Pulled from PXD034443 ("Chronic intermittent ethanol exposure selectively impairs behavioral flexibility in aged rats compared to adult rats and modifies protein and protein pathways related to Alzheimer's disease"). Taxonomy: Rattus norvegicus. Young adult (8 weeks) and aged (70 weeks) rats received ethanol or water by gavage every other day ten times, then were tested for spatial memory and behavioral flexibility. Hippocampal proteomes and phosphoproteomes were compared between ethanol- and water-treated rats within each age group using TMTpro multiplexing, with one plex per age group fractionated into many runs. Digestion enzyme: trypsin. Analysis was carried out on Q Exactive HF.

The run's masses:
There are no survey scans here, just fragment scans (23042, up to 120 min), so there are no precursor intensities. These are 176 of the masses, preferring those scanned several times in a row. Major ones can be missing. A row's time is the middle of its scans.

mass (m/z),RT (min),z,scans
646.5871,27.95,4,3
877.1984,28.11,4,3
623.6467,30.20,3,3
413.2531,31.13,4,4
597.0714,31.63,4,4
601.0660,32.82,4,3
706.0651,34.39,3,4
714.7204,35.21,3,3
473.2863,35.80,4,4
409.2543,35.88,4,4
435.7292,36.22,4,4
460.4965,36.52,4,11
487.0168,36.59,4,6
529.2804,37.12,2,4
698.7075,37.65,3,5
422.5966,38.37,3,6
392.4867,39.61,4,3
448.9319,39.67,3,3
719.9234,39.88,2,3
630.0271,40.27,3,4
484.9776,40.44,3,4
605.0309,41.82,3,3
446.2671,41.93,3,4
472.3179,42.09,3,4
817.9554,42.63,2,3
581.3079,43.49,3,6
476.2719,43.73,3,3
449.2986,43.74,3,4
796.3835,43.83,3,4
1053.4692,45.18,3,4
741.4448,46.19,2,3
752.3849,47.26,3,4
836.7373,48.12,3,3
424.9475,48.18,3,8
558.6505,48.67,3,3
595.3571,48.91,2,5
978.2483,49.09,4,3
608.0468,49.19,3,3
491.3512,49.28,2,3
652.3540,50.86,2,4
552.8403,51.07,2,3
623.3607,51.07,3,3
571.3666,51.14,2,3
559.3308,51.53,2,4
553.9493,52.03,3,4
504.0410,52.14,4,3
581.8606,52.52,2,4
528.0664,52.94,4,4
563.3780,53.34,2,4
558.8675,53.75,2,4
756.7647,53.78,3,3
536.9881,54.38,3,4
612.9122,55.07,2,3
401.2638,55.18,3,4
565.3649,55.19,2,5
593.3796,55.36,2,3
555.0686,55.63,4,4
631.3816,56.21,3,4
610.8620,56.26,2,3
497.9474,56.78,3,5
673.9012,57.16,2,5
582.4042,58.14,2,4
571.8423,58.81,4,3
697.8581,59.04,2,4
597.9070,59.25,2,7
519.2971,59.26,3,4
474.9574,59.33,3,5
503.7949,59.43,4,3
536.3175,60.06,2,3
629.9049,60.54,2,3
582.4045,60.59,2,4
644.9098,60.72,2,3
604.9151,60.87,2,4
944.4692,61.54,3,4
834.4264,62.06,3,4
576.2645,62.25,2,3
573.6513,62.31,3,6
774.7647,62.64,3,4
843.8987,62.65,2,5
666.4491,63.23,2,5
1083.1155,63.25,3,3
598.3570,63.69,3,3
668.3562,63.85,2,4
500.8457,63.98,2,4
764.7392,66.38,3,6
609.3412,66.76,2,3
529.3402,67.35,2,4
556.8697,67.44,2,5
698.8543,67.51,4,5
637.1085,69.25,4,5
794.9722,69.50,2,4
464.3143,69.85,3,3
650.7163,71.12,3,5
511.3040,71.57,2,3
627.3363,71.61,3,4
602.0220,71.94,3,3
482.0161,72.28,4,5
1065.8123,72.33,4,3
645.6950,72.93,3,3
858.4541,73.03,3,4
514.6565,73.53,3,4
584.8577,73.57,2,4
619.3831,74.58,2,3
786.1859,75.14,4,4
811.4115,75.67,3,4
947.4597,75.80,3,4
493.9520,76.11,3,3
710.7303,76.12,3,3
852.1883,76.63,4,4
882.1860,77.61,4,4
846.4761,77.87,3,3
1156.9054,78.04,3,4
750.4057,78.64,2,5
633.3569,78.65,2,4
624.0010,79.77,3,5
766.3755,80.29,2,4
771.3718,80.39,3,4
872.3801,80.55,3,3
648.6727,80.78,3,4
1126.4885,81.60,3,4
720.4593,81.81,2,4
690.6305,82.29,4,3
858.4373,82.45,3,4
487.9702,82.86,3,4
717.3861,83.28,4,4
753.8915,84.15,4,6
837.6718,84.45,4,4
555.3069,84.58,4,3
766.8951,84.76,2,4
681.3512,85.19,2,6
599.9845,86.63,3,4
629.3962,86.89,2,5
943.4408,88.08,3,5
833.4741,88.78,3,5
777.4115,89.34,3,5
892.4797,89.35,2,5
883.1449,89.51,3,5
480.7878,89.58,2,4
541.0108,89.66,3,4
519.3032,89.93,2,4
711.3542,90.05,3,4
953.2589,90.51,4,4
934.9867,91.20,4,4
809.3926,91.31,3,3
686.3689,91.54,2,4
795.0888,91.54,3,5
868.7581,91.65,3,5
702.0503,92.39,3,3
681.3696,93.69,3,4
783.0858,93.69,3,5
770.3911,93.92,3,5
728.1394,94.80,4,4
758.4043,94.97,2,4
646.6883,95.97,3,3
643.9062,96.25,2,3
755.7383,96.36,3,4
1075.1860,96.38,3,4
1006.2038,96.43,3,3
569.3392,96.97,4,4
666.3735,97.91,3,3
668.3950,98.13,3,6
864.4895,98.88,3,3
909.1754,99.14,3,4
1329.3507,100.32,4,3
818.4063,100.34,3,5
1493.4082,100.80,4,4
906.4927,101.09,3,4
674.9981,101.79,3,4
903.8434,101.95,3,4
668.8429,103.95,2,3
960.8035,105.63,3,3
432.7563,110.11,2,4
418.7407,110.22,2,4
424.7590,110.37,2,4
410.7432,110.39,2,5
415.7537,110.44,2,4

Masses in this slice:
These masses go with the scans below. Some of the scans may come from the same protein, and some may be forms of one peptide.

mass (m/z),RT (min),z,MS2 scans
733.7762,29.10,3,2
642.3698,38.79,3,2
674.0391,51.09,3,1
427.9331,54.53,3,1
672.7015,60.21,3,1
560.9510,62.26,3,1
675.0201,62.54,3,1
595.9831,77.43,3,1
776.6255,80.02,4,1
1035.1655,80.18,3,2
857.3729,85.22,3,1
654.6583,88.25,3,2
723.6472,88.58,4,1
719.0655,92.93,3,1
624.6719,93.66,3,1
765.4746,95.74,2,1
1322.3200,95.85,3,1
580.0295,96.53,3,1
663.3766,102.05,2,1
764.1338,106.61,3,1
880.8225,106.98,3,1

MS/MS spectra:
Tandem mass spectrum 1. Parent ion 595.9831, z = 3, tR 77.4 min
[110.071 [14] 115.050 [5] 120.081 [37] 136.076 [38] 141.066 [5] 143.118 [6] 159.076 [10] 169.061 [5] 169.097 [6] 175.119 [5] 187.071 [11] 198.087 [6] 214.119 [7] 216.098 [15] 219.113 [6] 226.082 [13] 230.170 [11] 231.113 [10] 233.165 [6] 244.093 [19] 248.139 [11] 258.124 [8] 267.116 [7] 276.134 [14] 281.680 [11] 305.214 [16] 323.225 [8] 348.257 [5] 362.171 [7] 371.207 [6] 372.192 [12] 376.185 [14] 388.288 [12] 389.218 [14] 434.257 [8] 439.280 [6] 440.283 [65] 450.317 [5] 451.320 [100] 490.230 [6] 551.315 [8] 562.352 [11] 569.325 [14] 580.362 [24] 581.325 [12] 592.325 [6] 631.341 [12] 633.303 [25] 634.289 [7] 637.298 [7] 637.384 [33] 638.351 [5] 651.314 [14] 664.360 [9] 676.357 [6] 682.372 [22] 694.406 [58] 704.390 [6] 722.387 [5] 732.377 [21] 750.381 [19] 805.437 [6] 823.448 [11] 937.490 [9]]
Interpretation: QFIFDVVNEGGEK(+304.21) - 99%
Source protein: Ryanodine receptor 2 (Ryr2, B0LPN4)
Fragment ions: [(451.320, "y1"), (580.362, "y2"), (637.384, "y3"), (694.406, "y4"), (823.448, "y5"), (937.490, "y6"), (276.134, "b2"), (389.218, "b3"), (651.314, "b5"), (750.381, "b6"), (562.352, "y2-18"), (281.680, "y2-18^2+"), (805.437, "y5-18"), (258.124, "b2-18"), (371.207, "b3-18"), (372.192, "b3-17"), (633.303, "b5-18"), (634.289, "b5-17"), (732.377, "b6-18"), (248.139, "a2"), (722.387, "a6"), (115.050, "int GG"), (159.076, "int EG-28"), (169.061, "int EG-18"), (187.071, "int EG"), (214.119, "int VN"), (216.098, "int NE-28"), (226.082, "int NE-18"), (244.093, "int NE"), (362.171, "int FDV"), (376.185, "int IFD"), (120.081, "imm(F)"), (305.214, "tag ion")]

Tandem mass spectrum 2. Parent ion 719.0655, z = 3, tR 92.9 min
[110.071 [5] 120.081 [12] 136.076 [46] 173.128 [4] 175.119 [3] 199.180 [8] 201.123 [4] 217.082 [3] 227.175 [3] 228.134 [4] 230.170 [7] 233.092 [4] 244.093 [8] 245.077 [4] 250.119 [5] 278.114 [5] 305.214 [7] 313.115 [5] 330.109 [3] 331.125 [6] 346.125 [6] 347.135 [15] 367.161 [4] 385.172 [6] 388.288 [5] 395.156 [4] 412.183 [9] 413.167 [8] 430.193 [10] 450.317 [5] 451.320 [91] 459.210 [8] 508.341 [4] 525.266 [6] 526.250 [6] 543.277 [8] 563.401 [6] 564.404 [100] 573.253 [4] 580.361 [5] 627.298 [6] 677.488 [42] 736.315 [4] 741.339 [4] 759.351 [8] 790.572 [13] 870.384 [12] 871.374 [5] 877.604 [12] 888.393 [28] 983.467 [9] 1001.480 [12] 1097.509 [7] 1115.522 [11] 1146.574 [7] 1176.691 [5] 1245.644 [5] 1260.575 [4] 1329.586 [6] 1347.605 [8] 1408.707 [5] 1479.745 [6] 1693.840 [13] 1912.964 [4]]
Interpretation: QDSVITDEINYSLILK(+304.21) - 99%
Source protein: Glutamate--cysteine ligase catalytic subunit (Gclc, P19468)
Fragment ions: [(451.320, "y1"), (564.404, "y2"), (677.488, "y3"), (790.572, "y4"), (877.604, "y5"), (244.093, "b2"), (331.125, "b3"), (430.193, "b4"), (543.277, "b5"), (759.351, "b7"), (888.393, "b8"), (1001.480, "b9"), (1115.522, "b10"), (313.115, "b3-18"), (412.183, "b4-18"), (413.167, "b4-17"), (525.266, "b5-18"), (526.250, "b5-17"), (627.298, "b6-17"), (741.339, "b7-18"), (870.384, "b8-18"), (871.374, "b8-17"), (983.467, "b9-18"), (1097.509, "b10-18"), (1260.575, "b11-18"), (1347.605, "b12-18"), (173.128, "int SL-28"), (199.180, "int LI-28"), (201.123, "int SL"), (217.082, "int TD"), (227.175, "int LI"), (228.134, "int IN"), (245.077, "int DE"), (250.119, "int NY-28"), (278.114, "int NY"), (346.125, "int TDE"), (459.210, "int ITDE"), (136.076, "imm(Y)"), (305.214, "tag ion")]

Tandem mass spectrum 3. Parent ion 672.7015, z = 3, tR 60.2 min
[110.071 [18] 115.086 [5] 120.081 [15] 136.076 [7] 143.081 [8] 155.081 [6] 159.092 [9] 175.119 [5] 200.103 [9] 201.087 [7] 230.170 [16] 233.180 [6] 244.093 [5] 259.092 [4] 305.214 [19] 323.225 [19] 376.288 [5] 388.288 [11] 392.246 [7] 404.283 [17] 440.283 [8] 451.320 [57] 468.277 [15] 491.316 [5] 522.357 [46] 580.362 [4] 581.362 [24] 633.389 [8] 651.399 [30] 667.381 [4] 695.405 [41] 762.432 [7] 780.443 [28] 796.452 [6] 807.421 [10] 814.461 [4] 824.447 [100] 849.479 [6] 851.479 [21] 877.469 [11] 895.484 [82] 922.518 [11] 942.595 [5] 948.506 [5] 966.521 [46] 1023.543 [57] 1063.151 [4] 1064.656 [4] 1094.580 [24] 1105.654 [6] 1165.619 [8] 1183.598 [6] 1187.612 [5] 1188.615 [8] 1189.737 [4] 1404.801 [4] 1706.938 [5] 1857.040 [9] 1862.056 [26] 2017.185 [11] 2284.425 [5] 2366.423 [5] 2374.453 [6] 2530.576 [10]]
Interpretation: (+304.21)-YLNEAAGAAAEEAK(+304.21) - 99%
Source protein: 5'-3' exoribonuclease 1 (Xrn1, D4ABN8)
Fragment ions: [(451.320, "y1"), (522.357, "y2"), (651.399, "y3"), (780.443, "y4"), (851.479, "y5"), (922.518, "y6"), (468.277, "b1"), (581.362, "b2"), (695.405, "b3"), (824.447, "b4"), (895.484, "b5"), (966.521, "b6"), (1023.543, "b7"), (1094.580, "b8"), (1165.619, "b9"), (633.389, "y3-18"), (762.432, "y4-18"), (807.421, "b4-17"), (877.469, "b5-18"), (948.506, "b6-18"), (440.283, "a1"), (796.452, "a4"), (115.086, "int AA-28"), (143.081, "int AA"), (200.103, "int AAG"), (201.087, "int EA"), (244.093, "int NE"), (259.092, "int EE"), (136.076, "imm(Y)"), (305.214, "tag ion")]

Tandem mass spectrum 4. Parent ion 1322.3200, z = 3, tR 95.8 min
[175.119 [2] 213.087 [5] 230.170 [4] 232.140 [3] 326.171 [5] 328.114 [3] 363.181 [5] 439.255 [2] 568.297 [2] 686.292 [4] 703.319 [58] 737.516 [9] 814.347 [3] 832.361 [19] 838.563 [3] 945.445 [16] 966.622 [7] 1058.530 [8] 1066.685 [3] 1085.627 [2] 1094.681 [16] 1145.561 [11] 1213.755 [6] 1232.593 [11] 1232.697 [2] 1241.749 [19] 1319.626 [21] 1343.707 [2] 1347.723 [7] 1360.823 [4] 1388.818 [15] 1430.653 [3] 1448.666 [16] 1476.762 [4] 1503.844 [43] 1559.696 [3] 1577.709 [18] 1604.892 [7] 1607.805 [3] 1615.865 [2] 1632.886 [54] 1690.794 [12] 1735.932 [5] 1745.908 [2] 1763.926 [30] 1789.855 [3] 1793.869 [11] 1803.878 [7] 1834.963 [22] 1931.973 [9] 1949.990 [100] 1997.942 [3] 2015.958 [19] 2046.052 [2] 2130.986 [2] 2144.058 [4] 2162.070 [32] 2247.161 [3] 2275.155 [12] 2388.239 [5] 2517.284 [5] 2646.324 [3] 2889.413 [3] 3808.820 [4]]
Interpretation: (+304.21)-K(+304.21)TQQFFDEMADPDLLEESSSLLEPNEMGR - 99%
Source protein: V-type proton ATPase 116 kDa subunit a 1 (Atp6v0a1, P25286)
Fragment ions: [(175.119, "y1"), (232.140, "y2"), (363.181, "y3"), (703.319, "y6"), (832.361, "y7"), (945.445, "y8"), (1058.530, "y9"), (1145.561, "y10"), (1232.593, "y11"), (1319.626, "y12"), (1448.666, "y13"), (1577.709, "y14"), (1690.794, "y15"), (1803.878, "y16"), (2015.958, "y18"), (2130.986, "y19"), (737.516, "b1"), (838.563, "b2"), (966.622, "b3"), (1094.681, "b4"), (1241.749, "b5"), (1388.818, "b6"), (1503.844, "b7"), (1632.886, "b8"), (1763.926, "b9"), (1834.963, "b10"), (1949.990, "b11"), (2162.070, "b13"), (2275.155, "b14"), (2388.239, "b15"), (2517.284, "b16"), (2646.324, "b17"), (686.292, "y6-17"), (814.347, "y7-18"), (1430.653, "y13-18"), (1559.696, "y14-18"), (1997.942, "y18-18"), (1615.865, "b8-17"), (1745.908, "b9-18"), (1931.973, "b11-18"), (2144.058, "b13-18"), (2889.413, "b20-18"), (1066.685, "a4"), (1213.755, "a5"), (1360.823, "a6"), (1604.892, "a8"), (1735.932, "a9"), (2247.161, "a14"), (213.087, "int DP"), (326.171, "int PDL"), (328.114, "int DPD"), (439.255, "int PDLL"), (568.297, "int PDLLE")]

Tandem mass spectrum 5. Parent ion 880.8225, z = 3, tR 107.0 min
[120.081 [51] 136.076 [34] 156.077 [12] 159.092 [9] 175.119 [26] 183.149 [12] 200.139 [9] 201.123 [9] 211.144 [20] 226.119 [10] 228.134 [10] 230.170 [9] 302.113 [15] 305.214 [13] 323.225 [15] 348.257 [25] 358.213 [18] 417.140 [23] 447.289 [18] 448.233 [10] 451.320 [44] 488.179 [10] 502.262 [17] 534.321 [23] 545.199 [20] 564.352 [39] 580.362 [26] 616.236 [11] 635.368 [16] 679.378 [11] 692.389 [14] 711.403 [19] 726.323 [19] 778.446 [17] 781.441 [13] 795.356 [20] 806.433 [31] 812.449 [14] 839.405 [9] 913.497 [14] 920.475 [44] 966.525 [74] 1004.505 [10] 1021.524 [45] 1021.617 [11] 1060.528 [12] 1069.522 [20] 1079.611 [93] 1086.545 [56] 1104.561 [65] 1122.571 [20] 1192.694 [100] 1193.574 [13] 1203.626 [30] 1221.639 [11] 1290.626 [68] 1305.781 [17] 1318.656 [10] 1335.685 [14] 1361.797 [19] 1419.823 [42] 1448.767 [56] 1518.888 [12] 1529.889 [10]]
Interpretation: (+304.21)-TQTGNNTTVNIIISTVDYLLR - 99%
Source protein: Ryanodine receptor 2 (Ryr2, B0LPN4)
Fragment ions: [(175.119, "y1"), (564.352, "y4"), (679.378, "y5"), (778.446, "y6"), (966.525, "y8"), (1079.611, "y9"), (1192.694, "y10"), (1305.781, "y11"), (1419.823, "y12"), (1518.888, "y13"), (534.321, "b2"), (635.368, "b3"), (692.389, "b4"), (806.433, "b5"), (920.475, "b6"), (1021.524, "b7"), (1122.571, "b8"), (1221.639, "b9"), (1335.685, "b10"), (1448.767, "b11"), (1004.505, "b7-17"), (1104.561, "b8-18"), (1203.626, "b9-18"), (1318.656, "b10-17"), (200.139, "int NI-28"), (201.123, "int TV"), (228.134, "int NI"), (136.076, "imm(Y)"), (305.214, "tag ion")]

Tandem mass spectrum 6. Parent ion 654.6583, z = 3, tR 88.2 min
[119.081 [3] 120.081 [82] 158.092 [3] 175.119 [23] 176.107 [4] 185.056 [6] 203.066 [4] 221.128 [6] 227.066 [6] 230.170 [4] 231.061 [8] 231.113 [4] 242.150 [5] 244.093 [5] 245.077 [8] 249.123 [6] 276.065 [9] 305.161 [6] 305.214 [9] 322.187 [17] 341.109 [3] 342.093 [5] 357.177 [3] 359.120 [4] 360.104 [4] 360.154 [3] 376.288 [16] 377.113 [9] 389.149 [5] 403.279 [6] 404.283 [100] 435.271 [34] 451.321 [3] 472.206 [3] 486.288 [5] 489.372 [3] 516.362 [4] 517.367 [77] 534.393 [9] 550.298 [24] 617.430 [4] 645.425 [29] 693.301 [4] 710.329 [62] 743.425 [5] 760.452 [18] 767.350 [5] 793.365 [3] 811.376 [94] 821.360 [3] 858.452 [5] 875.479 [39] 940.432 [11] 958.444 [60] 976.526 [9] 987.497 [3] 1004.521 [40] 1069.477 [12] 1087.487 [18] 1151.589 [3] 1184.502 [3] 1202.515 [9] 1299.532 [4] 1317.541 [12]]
Interpretation: (+304.21)-VLQDDEFTC(+57.02)DLFR - 99%
Source protein: Ryanodine receptor 2 (Ryr2, B0LPN4)
Fragment ions: [(175.119, "y1"), (322.187, "y2"), (435.271, "y3"), (550.298, "y4"), (710.329, "y5"), (811.376, "y6"), (958.444, "y7"), (1087.487, "y8"), (1202.515, "y9"), (1317.541, "y10"), (404.283, "b1"), (517.367, "b2"), (645.425, "b3"), (760.452, "b4"), (875.479, "b5"), (1004.521, "b6"), (1151.589, "b7"), (158.092, "y1-17"), (305.161, "y2-17"), (693.301, "y5-17"), (793.365, "y6-18"), (940.432, "y7-18"), (1069.477, "y8-18"), (1184.502, "y9-18"), (1299.532, "y10-18"), (743.425, "b4-17"), (858.452, "b5-17"), (987.497, "b6-17"), (376.288, "a1"), (489.372, "a2"), (617.430, "a3"), (976.526, "a6"), (203.066, "int DD-28"), (221.128, "int FT-28"), (227.066, "int DE-18"), (231.061, "int DD"), (231.113, "int FT-18"), (242.150, "int LQ"), (244.093, "int QD"), (245.077, "int DE"), (249.123, "int FT"), (276.065, "int C(+57.02)D"), (342.093, "int DDE-18"), (357.177, "int LQD"), (359.120, "int QDD"), (360.104, "int DDE"), (377.113, "int TC(+57.02)D"), (389.149, "int C(+57.02)DL"), (472.206, "int LQDD"), (120.081, "imm(F)"), (305.214, "tag ion")]

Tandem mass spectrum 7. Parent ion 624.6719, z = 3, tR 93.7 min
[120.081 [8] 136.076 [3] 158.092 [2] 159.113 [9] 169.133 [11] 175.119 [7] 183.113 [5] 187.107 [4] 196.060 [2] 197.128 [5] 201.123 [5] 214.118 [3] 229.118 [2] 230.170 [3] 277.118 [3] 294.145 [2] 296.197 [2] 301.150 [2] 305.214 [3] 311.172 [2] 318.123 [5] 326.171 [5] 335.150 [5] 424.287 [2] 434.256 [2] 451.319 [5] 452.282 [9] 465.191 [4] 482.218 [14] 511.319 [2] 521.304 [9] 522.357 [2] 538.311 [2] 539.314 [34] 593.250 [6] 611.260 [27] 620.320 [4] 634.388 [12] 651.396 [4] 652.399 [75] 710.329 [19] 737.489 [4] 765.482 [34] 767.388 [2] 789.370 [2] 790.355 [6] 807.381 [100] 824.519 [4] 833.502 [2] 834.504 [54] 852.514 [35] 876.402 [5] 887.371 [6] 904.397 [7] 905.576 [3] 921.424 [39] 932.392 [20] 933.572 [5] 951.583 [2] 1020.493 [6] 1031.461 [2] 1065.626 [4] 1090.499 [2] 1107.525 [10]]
Interpretation: (+304.21)-FSLLSVNPVEFC(+57.02)R - 99%
Source protein: Angel homolog 2 (Angel2, F1LT13)
Fragment ions: [(175.119, "y1"), (335.150, "y2"), (482.218, "y3"), (611.260, "y4"), (710.329, "y5"), (807.381, "y6"), (921.424, "y7"), (1020.493, "y8"), (1107.525, "y9"), (452.282, "b1"), (539.314, "b2"), (652.399, "b3"), (765.482, "b4"), (852.514, "b5"), (951.583, "b6"), (1065.626, "b7"), (158.092, "y1-17"), (318.123, "y2-17"), (465.191, "y3-17"), (593.250, "y4-18"), (789.370, "y6-18"), (790.355, "y6-17"), (904.397, "y7-17"), (1090.499, "y9-17"), (521.304, "b2-18"), (634.388, "b3-18"), (834.504, "b5-18"), (933.572, "b6-18"), (424.287, "a1"), (511.319, "a2"), (737.489, "a4"), (824.519, "a5"), (159.113, "int SV-28"), (169.133, "int PV-28"), (183.113, "int SL-18"), (187.107, "int SV"), (197.128, "int PV"), (201.123, "int SL"), (214.118, "int VN"), (229.118, "int VE"), (277.118, "int EF"), (301.150, "int SVN"), (311.172, "int VNP"), (326.171, "int PVE"), (120.081, "imm(F)"), (305.214, "tag ion")]

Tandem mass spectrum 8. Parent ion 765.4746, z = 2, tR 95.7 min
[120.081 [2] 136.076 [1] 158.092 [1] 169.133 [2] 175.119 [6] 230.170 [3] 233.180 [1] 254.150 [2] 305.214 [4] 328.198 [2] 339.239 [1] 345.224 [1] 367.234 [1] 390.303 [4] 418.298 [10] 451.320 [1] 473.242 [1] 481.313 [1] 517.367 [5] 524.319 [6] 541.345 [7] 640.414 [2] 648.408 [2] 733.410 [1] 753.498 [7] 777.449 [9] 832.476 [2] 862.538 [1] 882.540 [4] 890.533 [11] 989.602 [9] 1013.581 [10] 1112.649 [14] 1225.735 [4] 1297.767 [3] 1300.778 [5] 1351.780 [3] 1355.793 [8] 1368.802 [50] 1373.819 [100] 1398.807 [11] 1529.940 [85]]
Interpretation: (+304.21)-LVMELVPVGLR - 99%
Source protein: Sodium/myo-inositol cotransporter (Slc5a3, A0A8I6GM79)
Fragment ions: [(175.119, "y1"), (345.224, "y3"), (541.345, "y5"), (640.414, "y6"), (753.498, "y7"), (882.540, "y8"), (1013.581, "y9"), (1112.649, "y10"), (418.298, "b1"), (517.367, "b2"), (648.408, "b3"), (777.449, "b4"), (890.533, "b5"), (989.602, "b6"), (158.092, "y1-17"), (328.198, "y3-17"), (524.319, "y5-17"), (390.303, "a1"), (862.538, "a5"), (1529.940, "prec"), (254.150, "int PVG"), (367.234, "int PVGL"), (473.242, "int VMEL"), (305.214, "tag ion")]

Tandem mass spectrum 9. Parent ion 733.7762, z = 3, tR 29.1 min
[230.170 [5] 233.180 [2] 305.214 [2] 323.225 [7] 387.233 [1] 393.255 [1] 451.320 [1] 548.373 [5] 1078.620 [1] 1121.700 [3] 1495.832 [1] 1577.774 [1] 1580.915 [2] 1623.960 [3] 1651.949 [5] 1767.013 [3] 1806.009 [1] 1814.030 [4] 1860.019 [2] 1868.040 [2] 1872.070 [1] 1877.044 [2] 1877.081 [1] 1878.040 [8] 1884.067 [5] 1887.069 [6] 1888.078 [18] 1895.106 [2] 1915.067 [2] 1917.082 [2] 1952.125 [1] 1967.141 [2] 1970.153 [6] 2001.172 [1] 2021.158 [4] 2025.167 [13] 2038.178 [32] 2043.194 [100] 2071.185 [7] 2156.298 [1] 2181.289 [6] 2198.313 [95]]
Interpretation: (+304.21)-GK(+304.21)GNRPAYAGAPK(+304.21) - 90%
Source protein: Lupus La protein homolog (Ssb, P38656)
Fragment ions: [(451.320, "y1"), (548.373, "y2"), (1078.620, "y8"), (1121.700, "b5"), (1580.915, "b10"), (1651.949, "b11"), (1623.960, "a11"), (305.214, "tag ion")]

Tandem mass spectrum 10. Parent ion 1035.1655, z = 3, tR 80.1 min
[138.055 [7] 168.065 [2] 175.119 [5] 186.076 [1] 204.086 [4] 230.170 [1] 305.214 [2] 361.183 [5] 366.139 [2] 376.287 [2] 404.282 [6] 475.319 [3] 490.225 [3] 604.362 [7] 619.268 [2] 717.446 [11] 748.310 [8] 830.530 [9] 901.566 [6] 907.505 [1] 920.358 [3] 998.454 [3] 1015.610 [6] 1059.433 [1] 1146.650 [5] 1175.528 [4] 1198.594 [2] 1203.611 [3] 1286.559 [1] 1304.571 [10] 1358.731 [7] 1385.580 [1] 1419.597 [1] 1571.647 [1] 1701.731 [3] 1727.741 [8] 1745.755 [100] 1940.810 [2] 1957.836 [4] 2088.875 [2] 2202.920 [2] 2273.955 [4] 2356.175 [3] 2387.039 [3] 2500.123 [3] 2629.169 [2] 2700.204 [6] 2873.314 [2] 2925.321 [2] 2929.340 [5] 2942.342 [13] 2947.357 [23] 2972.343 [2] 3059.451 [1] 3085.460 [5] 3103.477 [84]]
Interpretation: (+304.21)-VAELLANMPDPTQDEVRGDEEEGER - 99%
Source protein: Ryanodine receptor 2 (Ryr2, B0LPN4)
Fragment ions: [(175.119, "y1"), (361.183, "y3"), (490.225, "y4"), (619.268, "y5"), (748.310, "y6"), (920.358, "y8"), (1175.528, "y10"), (1304.571, "y11"), (1419.597, "y12"), (1745.755, "y15"), (1957.836, "y17"), (2088.875, "y18"), (2202.920, "y19"), (2273.955, "y20"), (2387.039, "y21"), (2500.123, "y22"), (2629.169, "y23"), (2700.204, "y24"), (404.282, "b1"), (475.319, "b2"), (604.362, "b3"), (717.446, "b4"), (830.530, "b5"), (901.566, "b6"), (1015.610, "b7"), (1146.650, "b8"), (1358.731, "b10"), (2356.175, "b19"), (1059.433, "y9-17"), (1286.559, "y11-18"), (1727.741, "y15-18"), (1940.810, "y17-17"), (376.287, "a1"), (3103.477, "prec"), (305.214, "tag ion")]

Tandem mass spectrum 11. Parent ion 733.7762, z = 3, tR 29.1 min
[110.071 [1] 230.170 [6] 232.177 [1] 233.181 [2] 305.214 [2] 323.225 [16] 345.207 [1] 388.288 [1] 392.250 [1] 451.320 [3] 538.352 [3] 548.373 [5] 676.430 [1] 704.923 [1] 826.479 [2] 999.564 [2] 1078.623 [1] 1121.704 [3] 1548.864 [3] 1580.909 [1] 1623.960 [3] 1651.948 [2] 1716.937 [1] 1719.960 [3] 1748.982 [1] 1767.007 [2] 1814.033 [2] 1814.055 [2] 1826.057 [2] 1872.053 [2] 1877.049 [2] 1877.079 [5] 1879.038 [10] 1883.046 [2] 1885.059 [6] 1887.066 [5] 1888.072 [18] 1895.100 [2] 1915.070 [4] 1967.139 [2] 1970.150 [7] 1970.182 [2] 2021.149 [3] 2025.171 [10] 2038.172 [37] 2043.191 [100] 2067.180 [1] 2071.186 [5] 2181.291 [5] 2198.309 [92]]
The same precursor as scan 9 and at about the same time. Shared peaks include that scan's b5, b10, b11, y1, y2 and y8.
Interpretation: (+304.21)-GK(+304.21)GNRPAYAGAPK(+304.21) - 90%
Source protein: Lupus La protein homolog (Ssb, P38656)
Fragment ions: [(451.320, "y1"), (548.373, "y2"), (676.430, "y4"), (1078.623, "y8"), (1121.704, "b5"), (1580.909, "b10"), (1651.948, "b11"), (826.479, "b11^2+"), (1623.960, "a11"), (305.214, "tag ion")]

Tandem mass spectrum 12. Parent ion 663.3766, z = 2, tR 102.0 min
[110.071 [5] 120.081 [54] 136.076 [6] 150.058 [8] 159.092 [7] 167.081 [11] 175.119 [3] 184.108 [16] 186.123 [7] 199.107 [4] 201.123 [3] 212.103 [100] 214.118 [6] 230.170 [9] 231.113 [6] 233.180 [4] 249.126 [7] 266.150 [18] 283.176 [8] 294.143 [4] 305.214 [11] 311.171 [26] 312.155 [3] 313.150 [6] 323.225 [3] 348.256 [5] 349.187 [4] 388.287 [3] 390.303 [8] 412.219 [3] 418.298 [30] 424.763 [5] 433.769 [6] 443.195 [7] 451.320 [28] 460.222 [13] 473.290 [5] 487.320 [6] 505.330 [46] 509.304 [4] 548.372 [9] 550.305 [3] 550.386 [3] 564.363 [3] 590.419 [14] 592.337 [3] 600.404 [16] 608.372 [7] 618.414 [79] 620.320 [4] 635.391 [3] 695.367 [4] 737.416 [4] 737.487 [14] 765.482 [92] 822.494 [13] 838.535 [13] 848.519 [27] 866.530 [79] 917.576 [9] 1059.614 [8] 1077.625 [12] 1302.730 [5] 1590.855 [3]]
Interpretation: (+304.21)-LSIFTPNVM - 99%
Source protein: DmX-like protein 1 (Dmxl1, A0A8I5ZU67)
Fragment ions: [(150.058, "y1"), (249.126, "y2"), (460.222, "y4"), (418.298, "b1"), (505.330, "b2"), (618.414, "b3"), (765.482, "b4"), (866.530, "b5"), (1077.625, "b7"), (443.195, "y4-17"), (487.320, "b2-18"), (600.404, "b3-18"), (848.519, "b5-18"), (1059.614, "b7-18"), (390.303, "a1"), (590.419, "a3"), (737.487, "a4"), (838.535, "a5"), (184.108, "int PN-28"), (186.123, "int NV-28"), (199.107, "int TP"), (201.123, "int SI"), (212.103, "int PN"), (214.118, "int NV"), (311.171, "int PNV"), (313.150, "int TPN"), (412.219, "int TPNV"), (120.081, "imm(F)"), (305.214, "tag ion")]

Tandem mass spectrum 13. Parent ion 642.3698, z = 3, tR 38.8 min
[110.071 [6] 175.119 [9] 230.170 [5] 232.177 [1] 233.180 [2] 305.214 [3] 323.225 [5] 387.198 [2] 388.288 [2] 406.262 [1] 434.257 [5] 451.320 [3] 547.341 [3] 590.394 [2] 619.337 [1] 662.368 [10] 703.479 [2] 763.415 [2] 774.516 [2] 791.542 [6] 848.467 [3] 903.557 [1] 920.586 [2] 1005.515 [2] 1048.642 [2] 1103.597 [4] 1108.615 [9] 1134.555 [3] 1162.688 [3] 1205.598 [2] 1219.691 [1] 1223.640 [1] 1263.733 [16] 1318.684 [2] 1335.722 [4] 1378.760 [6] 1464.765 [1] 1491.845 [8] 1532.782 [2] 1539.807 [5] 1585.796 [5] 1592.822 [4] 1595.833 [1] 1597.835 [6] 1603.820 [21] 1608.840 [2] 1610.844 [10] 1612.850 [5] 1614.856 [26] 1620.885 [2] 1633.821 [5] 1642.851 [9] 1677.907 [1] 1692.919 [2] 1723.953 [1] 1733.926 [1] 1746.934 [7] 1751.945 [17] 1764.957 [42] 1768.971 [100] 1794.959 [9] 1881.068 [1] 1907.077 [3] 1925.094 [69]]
Interpretation: (+304.21)-EIN(+0.98)TNQEALK(+304.21)R - 99%
Source protein: V-type proton ATPase 116 kDa subunit a 1 (Atp6v0a1, P25286)
Fragment ions: [(175.119, "y1"), (791.542, "y4"), (920.586, "y5"), (1048.642, "y6"), (1162.688, "y7"), (1263.733, "y8"), (1378.760, "y9"), (1491.845, "y10"), (434.257, "b1"), (547.341, "b2"), (662.368, "b3"), (763.415, "b4"), (1005.515, "b6"), (1134.555, "b7"), (1205.598, "b8"), (1318.684, "b9"), (590.394, "y2-17"), (703.479, "y3-17"), (774.516, "y4-17"), (903.557, "y5-17"), (406.262, "a1"), (1925.094, "prec"), (305.214, "tag ion")]

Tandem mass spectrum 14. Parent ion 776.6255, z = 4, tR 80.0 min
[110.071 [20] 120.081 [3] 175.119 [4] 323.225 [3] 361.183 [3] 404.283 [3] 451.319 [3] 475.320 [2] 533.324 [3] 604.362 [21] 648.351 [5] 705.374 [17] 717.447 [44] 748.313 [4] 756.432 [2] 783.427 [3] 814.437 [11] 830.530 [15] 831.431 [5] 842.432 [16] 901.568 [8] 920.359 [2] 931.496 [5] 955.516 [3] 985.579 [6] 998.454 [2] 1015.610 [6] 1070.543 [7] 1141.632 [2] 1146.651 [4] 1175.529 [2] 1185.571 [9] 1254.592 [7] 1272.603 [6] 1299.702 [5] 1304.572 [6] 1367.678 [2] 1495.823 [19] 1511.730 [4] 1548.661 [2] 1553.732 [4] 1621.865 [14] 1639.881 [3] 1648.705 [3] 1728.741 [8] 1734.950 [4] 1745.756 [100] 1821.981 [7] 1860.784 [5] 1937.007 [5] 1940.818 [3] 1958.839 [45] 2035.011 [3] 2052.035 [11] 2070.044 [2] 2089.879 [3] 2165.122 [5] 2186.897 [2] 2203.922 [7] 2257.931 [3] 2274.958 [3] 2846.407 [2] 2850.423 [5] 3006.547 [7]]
The same neutral mass as scan 10, in a different charge state and at about the same time. The peaks in common include scan 10's b8, y1, y3, y6, y8, y10, y11 and y15.
Interpretation: (+304.21)-VAELLANMPDPTQDEVRGDEEEGER - 99%
Source protein: Ryanodine receptor 2 (Ryr2, B0LPN4)
Fragment ions: [(175.119, "y1"), (361.183, "y3"), (748.313, "y6"), (920.359, "y8"), (1175.529, "y10"), (1304.572, "y11"), (1648.705, "y14"), (1745.756, "y15"), (1860.784, "y16"), (404.283, "b1"), (475.320, "b2"), (604.362, "b3"), (717.447, "b4"), (830.530, "b5"), (901.568, "b6"), (1015.610, "b7"), (1146.651, "b8"), (1728.741, "y15-17"), (1940.818, "y17-17")]

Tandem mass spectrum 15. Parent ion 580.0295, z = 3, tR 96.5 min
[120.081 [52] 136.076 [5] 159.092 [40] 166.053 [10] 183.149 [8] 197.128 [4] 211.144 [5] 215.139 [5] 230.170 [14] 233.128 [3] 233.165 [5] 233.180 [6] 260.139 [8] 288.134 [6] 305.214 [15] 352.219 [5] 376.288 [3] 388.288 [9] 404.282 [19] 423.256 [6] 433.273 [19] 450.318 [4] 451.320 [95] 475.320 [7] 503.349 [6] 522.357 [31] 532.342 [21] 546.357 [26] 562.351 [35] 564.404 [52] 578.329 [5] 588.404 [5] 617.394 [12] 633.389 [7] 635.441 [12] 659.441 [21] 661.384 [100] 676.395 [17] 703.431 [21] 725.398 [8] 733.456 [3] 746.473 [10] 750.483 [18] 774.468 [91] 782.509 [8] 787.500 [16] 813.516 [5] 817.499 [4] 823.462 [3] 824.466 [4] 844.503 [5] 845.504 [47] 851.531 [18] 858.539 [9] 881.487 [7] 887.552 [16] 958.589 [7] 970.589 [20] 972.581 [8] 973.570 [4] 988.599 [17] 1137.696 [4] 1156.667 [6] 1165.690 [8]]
Interpretation: (+304.21)-VQEIITWLK(+304.21) - 99%
Source protein: 5'-3' exoribonuclease 1 (Xrn1, D4ABN8)
Fragment ions: [(451.320, "y1"), (564.404, "y2"), (750.483, "y3"), (851.531, "y4"), (404.282, "b1"), (532.342, "b2"), (661.384, "b3"), (774.468, "b4"), (887.552, "b5"), (988.599, "b6"), (733.456, "y3-17"), (970.589, "b6-18"), (1156.667, "b7-18"), (376.288, "a1"), (633.389, "a3"), (746.473, "a4"), (197.128, "int IT-18"), (215.139, "int IT"), (260.139, "int TW-28"), (288.134, "int TW"), (159.092, "imm(W)"), (305.214, "tag ion")]

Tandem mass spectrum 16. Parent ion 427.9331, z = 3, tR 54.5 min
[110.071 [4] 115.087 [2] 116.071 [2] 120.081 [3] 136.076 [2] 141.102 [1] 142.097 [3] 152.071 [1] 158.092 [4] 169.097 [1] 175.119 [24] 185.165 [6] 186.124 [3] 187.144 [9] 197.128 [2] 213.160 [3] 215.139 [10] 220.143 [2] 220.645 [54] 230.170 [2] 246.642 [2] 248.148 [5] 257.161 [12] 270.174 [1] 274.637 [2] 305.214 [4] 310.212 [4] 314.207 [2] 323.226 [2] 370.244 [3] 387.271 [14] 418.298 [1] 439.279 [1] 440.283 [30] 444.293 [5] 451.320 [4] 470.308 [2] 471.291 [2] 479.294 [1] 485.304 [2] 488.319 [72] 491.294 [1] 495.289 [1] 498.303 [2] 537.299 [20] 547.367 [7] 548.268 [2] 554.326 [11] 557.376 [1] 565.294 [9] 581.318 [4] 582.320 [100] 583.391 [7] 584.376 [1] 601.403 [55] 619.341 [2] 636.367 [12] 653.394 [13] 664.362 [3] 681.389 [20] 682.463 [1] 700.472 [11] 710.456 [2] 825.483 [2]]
Interpretation: (+304.21)-YNVLTLVR - 99%
Source protein: Ryanodine receptor 2 (Ryr2, B0LPN4)
Fragment ions: [(175.119, "y1"), (387.271, "y3"), (488.319, "y4"), (601.403, "y5"), (700.472, "y6"), (582.320, "b2"), (681.389, "b3"), (158.092, "y1-17"), (257.161, "y2-17"), (370.244, "y3-17"), (470.308, "y4-18"), (471.291, "y4-17"), (583.391, "y5-18"), (584.376, "y5-17"), (682.463, "y6-18"), (565.294, "b2-17"), (664.362, "b3-17"), (440.283, "a1"), (554.326, "a2"), (653.394, "a3"), (185.165, "int VL-28"), (187.144, "int LT-28"), (197.128, "int LT-18"), (213.160, "int VL"), (215.139, "int LT"), (314.207, "int VLT"), (136.076, "imm(Y)"), (305.214, "tag ion")]

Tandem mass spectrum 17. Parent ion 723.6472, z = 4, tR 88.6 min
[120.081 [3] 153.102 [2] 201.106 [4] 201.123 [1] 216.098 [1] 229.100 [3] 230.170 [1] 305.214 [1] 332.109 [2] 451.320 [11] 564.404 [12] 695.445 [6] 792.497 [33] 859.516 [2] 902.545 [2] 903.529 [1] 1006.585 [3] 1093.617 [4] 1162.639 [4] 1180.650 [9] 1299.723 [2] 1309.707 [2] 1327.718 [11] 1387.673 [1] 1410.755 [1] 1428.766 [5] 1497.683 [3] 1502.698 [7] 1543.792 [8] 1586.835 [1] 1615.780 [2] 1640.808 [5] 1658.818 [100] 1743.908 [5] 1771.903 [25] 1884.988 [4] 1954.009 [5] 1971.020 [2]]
Interpretation: not identified

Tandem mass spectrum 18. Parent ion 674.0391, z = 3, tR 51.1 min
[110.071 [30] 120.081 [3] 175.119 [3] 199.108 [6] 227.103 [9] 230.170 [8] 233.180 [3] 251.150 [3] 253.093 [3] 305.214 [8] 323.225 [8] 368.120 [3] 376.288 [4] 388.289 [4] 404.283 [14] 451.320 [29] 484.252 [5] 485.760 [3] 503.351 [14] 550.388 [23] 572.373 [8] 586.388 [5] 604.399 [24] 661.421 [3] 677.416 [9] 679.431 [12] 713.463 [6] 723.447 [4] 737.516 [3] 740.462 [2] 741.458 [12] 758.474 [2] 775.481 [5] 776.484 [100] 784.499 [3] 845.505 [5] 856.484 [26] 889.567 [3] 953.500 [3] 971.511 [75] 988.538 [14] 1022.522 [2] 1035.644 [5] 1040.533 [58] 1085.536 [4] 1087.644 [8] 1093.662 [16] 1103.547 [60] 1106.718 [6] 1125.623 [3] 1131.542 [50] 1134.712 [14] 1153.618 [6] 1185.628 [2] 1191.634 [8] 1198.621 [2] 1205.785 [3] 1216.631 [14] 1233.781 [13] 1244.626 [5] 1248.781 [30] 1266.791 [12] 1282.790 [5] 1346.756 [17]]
Interpretation: (+304.21)-VVTHDDC(+57.02)IPEVK(+304.21) - 99%
Source protein: Inositol 1,4,5-trisphosphate-gated calcium channel ITPR2 (Itpr2, P29995)
Fragment ions: [(451.320, "y1"), (550.388, "y2"), (679.431, "y3"), (776.484, "y4"), (889.567, "y5"), (404.283, "b1"), (503.351, "b2"), (604.399, "b3"), (741.458, "b4"), (856.484, "b5"), (971.511, "b6"), (1131.542, "b7"), (1244.626, "b8"), (661.421, "y3-18"), (758.474, "y4-18"), (586.388, "b3-18"), (723.447, "b4-18"), (953.500, "b6-18"), (376.288, "a1"), (713.463, "a4"), (1103.547, "a7"), (1216.631, "a8"), (199.108, "int PE-28"), (227.103, "int PE"), (253.093, "int HD"), (368.120, "int HDD"), (110.071, "imm(H)"), (305.214, "tag ion")]

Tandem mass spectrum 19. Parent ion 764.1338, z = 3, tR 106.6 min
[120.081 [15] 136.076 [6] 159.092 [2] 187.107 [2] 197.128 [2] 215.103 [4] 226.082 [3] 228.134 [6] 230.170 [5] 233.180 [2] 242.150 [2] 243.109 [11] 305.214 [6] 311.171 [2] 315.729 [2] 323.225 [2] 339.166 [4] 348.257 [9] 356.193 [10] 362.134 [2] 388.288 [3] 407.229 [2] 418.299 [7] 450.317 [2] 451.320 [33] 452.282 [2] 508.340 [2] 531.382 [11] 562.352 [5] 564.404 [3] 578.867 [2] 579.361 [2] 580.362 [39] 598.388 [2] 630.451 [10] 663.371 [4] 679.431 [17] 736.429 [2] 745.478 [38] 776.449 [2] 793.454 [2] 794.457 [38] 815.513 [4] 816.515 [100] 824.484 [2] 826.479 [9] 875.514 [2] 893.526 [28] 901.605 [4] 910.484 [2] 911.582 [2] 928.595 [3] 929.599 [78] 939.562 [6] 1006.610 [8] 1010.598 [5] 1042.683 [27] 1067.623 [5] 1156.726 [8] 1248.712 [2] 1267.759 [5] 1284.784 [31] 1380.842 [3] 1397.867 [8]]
Interpretation: (+304.21)-LLVDAILNQLVDVEK(+304.21) - 99%
Source protein: Ufm1-specific protease 2 (Ufsp2, Q5XIB4)
Fragment ions: [(451.320, "y1"), (580.362, "y2"), (679.431, "y3"), (794.457, "y4"), (893.526, "y5"), (1006.610, "y6"), (1248.712, "y8"), (418.299, "b1"), (531.382, "b2"), (630.451, "b3"), (745.478, "b4"), (816.515, "b5"), (929.599, "b6"), (1042.683, "b7"), (1156.726, "b8"), (1284.784, "b9"), (1397.867, "b10"), (562.352, "y2-18"), (776.449, "y4-18"), (875.514, "y5-18"), (911.582, "b6-18"), (1267.759, "b9-17"), (1380.842, "b10-17"), (901.605, "a6"), (187.107, "int VD-28"), (215.103, "int VD"), (228.134, "int LN"), (242.150, "int QL"), (243.109, "int NQ"), (356.193, "int LNQ"), (305.214, "tag ion")]

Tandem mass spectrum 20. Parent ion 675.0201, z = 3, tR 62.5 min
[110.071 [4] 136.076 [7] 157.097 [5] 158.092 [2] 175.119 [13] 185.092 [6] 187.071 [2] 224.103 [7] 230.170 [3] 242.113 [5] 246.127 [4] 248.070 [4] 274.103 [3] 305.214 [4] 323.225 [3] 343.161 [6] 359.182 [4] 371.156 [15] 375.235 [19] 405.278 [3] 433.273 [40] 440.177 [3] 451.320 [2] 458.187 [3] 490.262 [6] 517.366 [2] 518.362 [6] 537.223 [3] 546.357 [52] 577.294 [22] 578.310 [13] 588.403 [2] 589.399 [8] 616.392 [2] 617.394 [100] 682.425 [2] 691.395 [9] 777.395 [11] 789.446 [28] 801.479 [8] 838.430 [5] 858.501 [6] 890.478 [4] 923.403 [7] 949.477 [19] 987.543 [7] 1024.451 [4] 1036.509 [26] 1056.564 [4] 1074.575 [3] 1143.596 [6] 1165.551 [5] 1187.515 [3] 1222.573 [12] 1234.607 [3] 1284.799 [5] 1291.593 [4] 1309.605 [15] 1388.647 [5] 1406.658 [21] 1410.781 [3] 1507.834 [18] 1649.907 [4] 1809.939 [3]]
Interpretation: (+304.21)-QLAPSGESC(+57.02)IVSDSLR - 99%
Source protein: Dendrin (Ddn, P50617)
Fragment ions: [(175.119, "y1"), (375.235, "y3"), (490.262, "y4"), (577.294, "y5"), (789.446, "y7"), (949.477, "y8"), (1036.509, "y9"), (1165.551, "y10"), (1222.573, "y11"), (1309.605, "y12"), (1406.658, "y13"), (433.273, "b1"), (546.357, "b2"), (617.394, "b3"), (801.479, "b5"), (858.501, "b6"), (987.543, "b7"), (1074.575, "b8"), (1234.607, "b9"), (158.092, "y1-17"), (1291.593, "y12-18"), (1388.647, "y13-18"), (1056.564, "b8-18"), (405.278, "a1"), (518.362, "a2"), (589.399, "a3"), (157.097, "int PS-28"), (185.092, "int PS"), (187.071, "int GE"), (224.103, "int PSG-18"), (242.113, "int PSG"), (248.070, "int SC(+57.02)"), (274.103, "int SGE"), (371.156, "int PSGE"), (458.187, "int PSGES"), (305.214, "tag ion")]

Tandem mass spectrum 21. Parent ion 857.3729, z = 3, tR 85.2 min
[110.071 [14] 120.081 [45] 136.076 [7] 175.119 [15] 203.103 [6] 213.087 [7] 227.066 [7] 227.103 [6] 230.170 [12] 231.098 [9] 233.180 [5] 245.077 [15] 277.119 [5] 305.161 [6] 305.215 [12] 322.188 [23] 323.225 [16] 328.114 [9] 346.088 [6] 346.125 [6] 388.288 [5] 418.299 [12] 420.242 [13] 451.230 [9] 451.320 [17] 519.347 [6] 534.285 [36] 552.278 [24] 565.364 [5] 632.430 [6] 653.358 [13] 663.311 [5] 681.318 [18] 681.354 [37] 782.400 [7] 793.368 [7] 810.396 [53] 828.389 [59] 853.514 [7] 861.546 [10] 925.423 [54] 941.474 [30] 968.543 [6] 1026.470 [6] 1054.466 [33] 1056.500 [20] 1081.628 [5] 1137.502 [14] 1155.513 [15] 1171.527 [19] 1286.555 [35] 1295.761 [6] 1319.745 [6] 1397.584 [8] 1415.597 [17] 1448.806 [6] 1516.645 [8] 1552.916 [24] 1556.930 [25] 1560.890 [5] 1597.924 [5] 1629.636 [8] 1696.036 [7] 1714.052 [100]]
Interpretation: (+304.21)-DNFEDETEDDDLFETEFR - 99%
Source protein: 5'-3' exoribonuclease 1 (Xrn1, D4ABN8)
Fragment ions: [(175.119, "y1"), (322.188, "y2"), (451.230, "y3"), (552.278, "y4"), (681.318, "y5"), (828.389, "y6"), (941.474, "y7"), (1056.500, "y8"), (1171.527, "y9"), (1286.555, "y10"), (1415.597, "y11"), (1516.645, "y12"), (420.242, "b1"), (534.285, "b2"), (681.354, "b3"), (810.396, "b4"), (925.423, "b5"), (1054.466, "b6"), (1155.513, "b7"), (1629.636, "b11"), (305.161, "y2-17"), (663.311, "y5-18"), (1397.584, "y11-18"), (793.368, "b4-17"), (1137.502, "b7-18"), (653.358, "a3"), (782.400, "a4"), (1026.470, "a6"), (203.103, "int ET-28"), (213.087, "int ET-18"), (227.066, "int ED-18"), (231.098, "int ET"), (245.077, "int ED"), (277.119, "int FE"), (328.114, "int DET-18"), (346.088, "int DDD"), (346.125, "int DET"), (120.081, "imm(F)"), (305.215, "tag ion")]

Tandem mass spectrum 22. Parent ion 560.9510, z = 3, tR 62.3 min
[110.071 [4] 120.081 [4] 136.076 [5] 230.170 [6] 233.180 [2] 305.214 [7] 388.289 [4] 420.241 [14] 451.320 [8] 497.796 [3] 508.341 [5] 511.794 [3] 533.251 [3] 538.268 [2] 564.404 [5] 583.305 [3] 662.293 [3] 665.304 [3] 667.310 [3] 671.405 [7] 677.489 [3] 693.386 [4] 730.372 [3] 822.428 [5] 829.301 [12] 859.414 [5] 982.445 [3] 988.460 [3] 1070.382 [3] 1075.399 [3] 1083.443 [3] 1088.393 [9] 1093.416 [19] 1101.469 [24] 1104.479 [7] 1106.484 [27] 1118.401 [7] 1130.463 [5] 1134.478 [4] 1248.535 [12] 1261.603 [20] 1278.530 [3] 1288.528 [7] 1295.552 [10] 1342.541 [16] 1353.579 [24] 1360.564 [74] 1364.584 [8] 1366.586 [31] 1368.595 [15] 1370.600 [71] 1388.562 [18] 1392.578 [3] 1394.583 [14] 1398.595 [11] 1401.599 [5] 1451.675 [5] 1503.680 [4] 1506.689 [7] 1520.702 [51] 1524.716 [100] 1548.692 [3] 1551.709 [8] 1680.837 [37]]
Interpretation: (+304.21)-DYFEEYGK(+304.21) + a sodium ion in place of a proton (+21.982 Da) (site open) - 40%
Source protein: Heterogeneous nuclear ribonucleoproteins A2/B1 (Hnrnpa2b1, A7VJC2), if the peptide is right
Fragment ions: [(451.320, "y1"), (508.341, "y2"), (671.405, "y3"), (822.428, "y4"), (1261.603, "y7"), (420.241, "b1"), (583.305, "b2"), (730.372, "b3"), (859.414, "b4"), (1680.837, "prec"), (120.081, "imm(F)"), (136.076, "imm(Y)"), (305.214, "tag ion")]

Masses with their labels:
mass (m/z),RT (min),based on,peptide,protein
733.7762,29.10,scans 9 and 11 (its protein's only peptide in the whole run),(+304.21)-GK(+304.21)GNRPAYAGAPK(+304.21),Ssb (rests on one peptide)
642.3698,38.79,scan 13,(+304.21)-EIN(+0.98)TNQEALK(+304.21)R,Atp6v0a1
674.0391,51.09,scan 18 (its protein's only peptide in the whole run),(+304.21)-VVTHDDC(+57.02)IPEVK(+304.21),Itpr2 (rests on one peptide)
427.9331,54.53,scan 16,(+304.21)-YNVLTLVR,Ryr2
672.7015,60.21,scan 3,(+304.21)-YLNEAAGAAAEEAK(+304.21),Xrn1
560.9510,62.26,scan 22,"(+304.21)-DYFEEYGK(+304.21) and a sodium ion in place of a proton (+21.982 Da), position not fixed by the fragments (only a guess)","Hnrnpa2b1, if the peptide is right"
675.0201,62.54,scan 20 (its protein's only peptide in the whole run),(+304.21)-QLAPSGESC(+57.02)IVSDSLR,Ddn (rests on one peptide)
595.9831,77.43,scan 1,QFIFDVVNEGGEK(+304.21),Ryr2
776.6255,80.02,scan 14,(+304.21)-VAELLANMPDPTQDEVRGDEEEGER,Ryr2
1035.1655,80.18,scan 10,(+304.21)-VAELLANMPDPTQDEVRGDEEEGER,Ryr2
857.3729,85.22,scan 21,(+304.21)-DNFEDETEDDDLFETEFR,Xrn1
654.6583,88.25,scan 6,(+304.21)-VLQDDEFTC(+57.02)DLFR,Ryr2
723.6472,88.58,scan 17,unknown,-
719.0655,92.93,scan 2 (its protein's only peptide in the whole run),QDSVITDEINYSLILK(+304.21),Gclc (rests on one peptide)
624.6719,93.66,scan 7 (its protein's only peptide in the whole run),(+304.21)-FSLLSVNPVEFC(+57.02)R,Angel2 (rests on one peptide)
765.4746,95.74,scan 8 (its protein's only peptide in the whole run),(+304.21)-LVMELVPVGLR,Slc5a3 (rests on one peptide)
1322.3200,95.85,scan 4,(+304.21)-K(+304.21)TQQFFDEMADPDLLEESSSLLEPNEMGR,Atp6v0a1
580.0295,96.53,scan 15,(+304.21)-VQEIITWLK(+304.21),Xrn1
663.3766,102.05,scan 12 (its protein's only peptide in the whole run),(+304.21)-LSIFTPNVM,Dmxl1 (rests on one peptide)
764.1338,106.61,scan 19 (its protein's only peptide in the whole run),(+304.21)-LLVDAILNQLVDVEK(+304.21),Ufsp2 (rests on one peptide)
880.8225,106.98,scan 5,(+304.21)-TQTGNNTTVNIIISTVDYLLR,Ryr2

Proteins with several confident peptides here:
- Scans 1, 5, 6, 10, 14 and 16: 5 peptides of Ryanodine receptor 2 (Ryr2, B0LPN4). These scans cover residues 3817-3829, 3848-3868, 4159-4171, 4238-4245 and 4315-4339 of its 4955 residues.
- Scans 3, 15 and 21: 3 peptides of 5'-3' exoribonuclease 1 (Xrn1, D4ABN8). These scans cover residues 369-382, 414-431 and 1027-1035 of its 1719 residues.
- Scans 4 and 13: 2 peptides of V-type proton ATPase 116 kDa subunit a 1 (Atp6v0a1, P25286). These scans cover residues 110-120 and 134-162 of its 838 residues.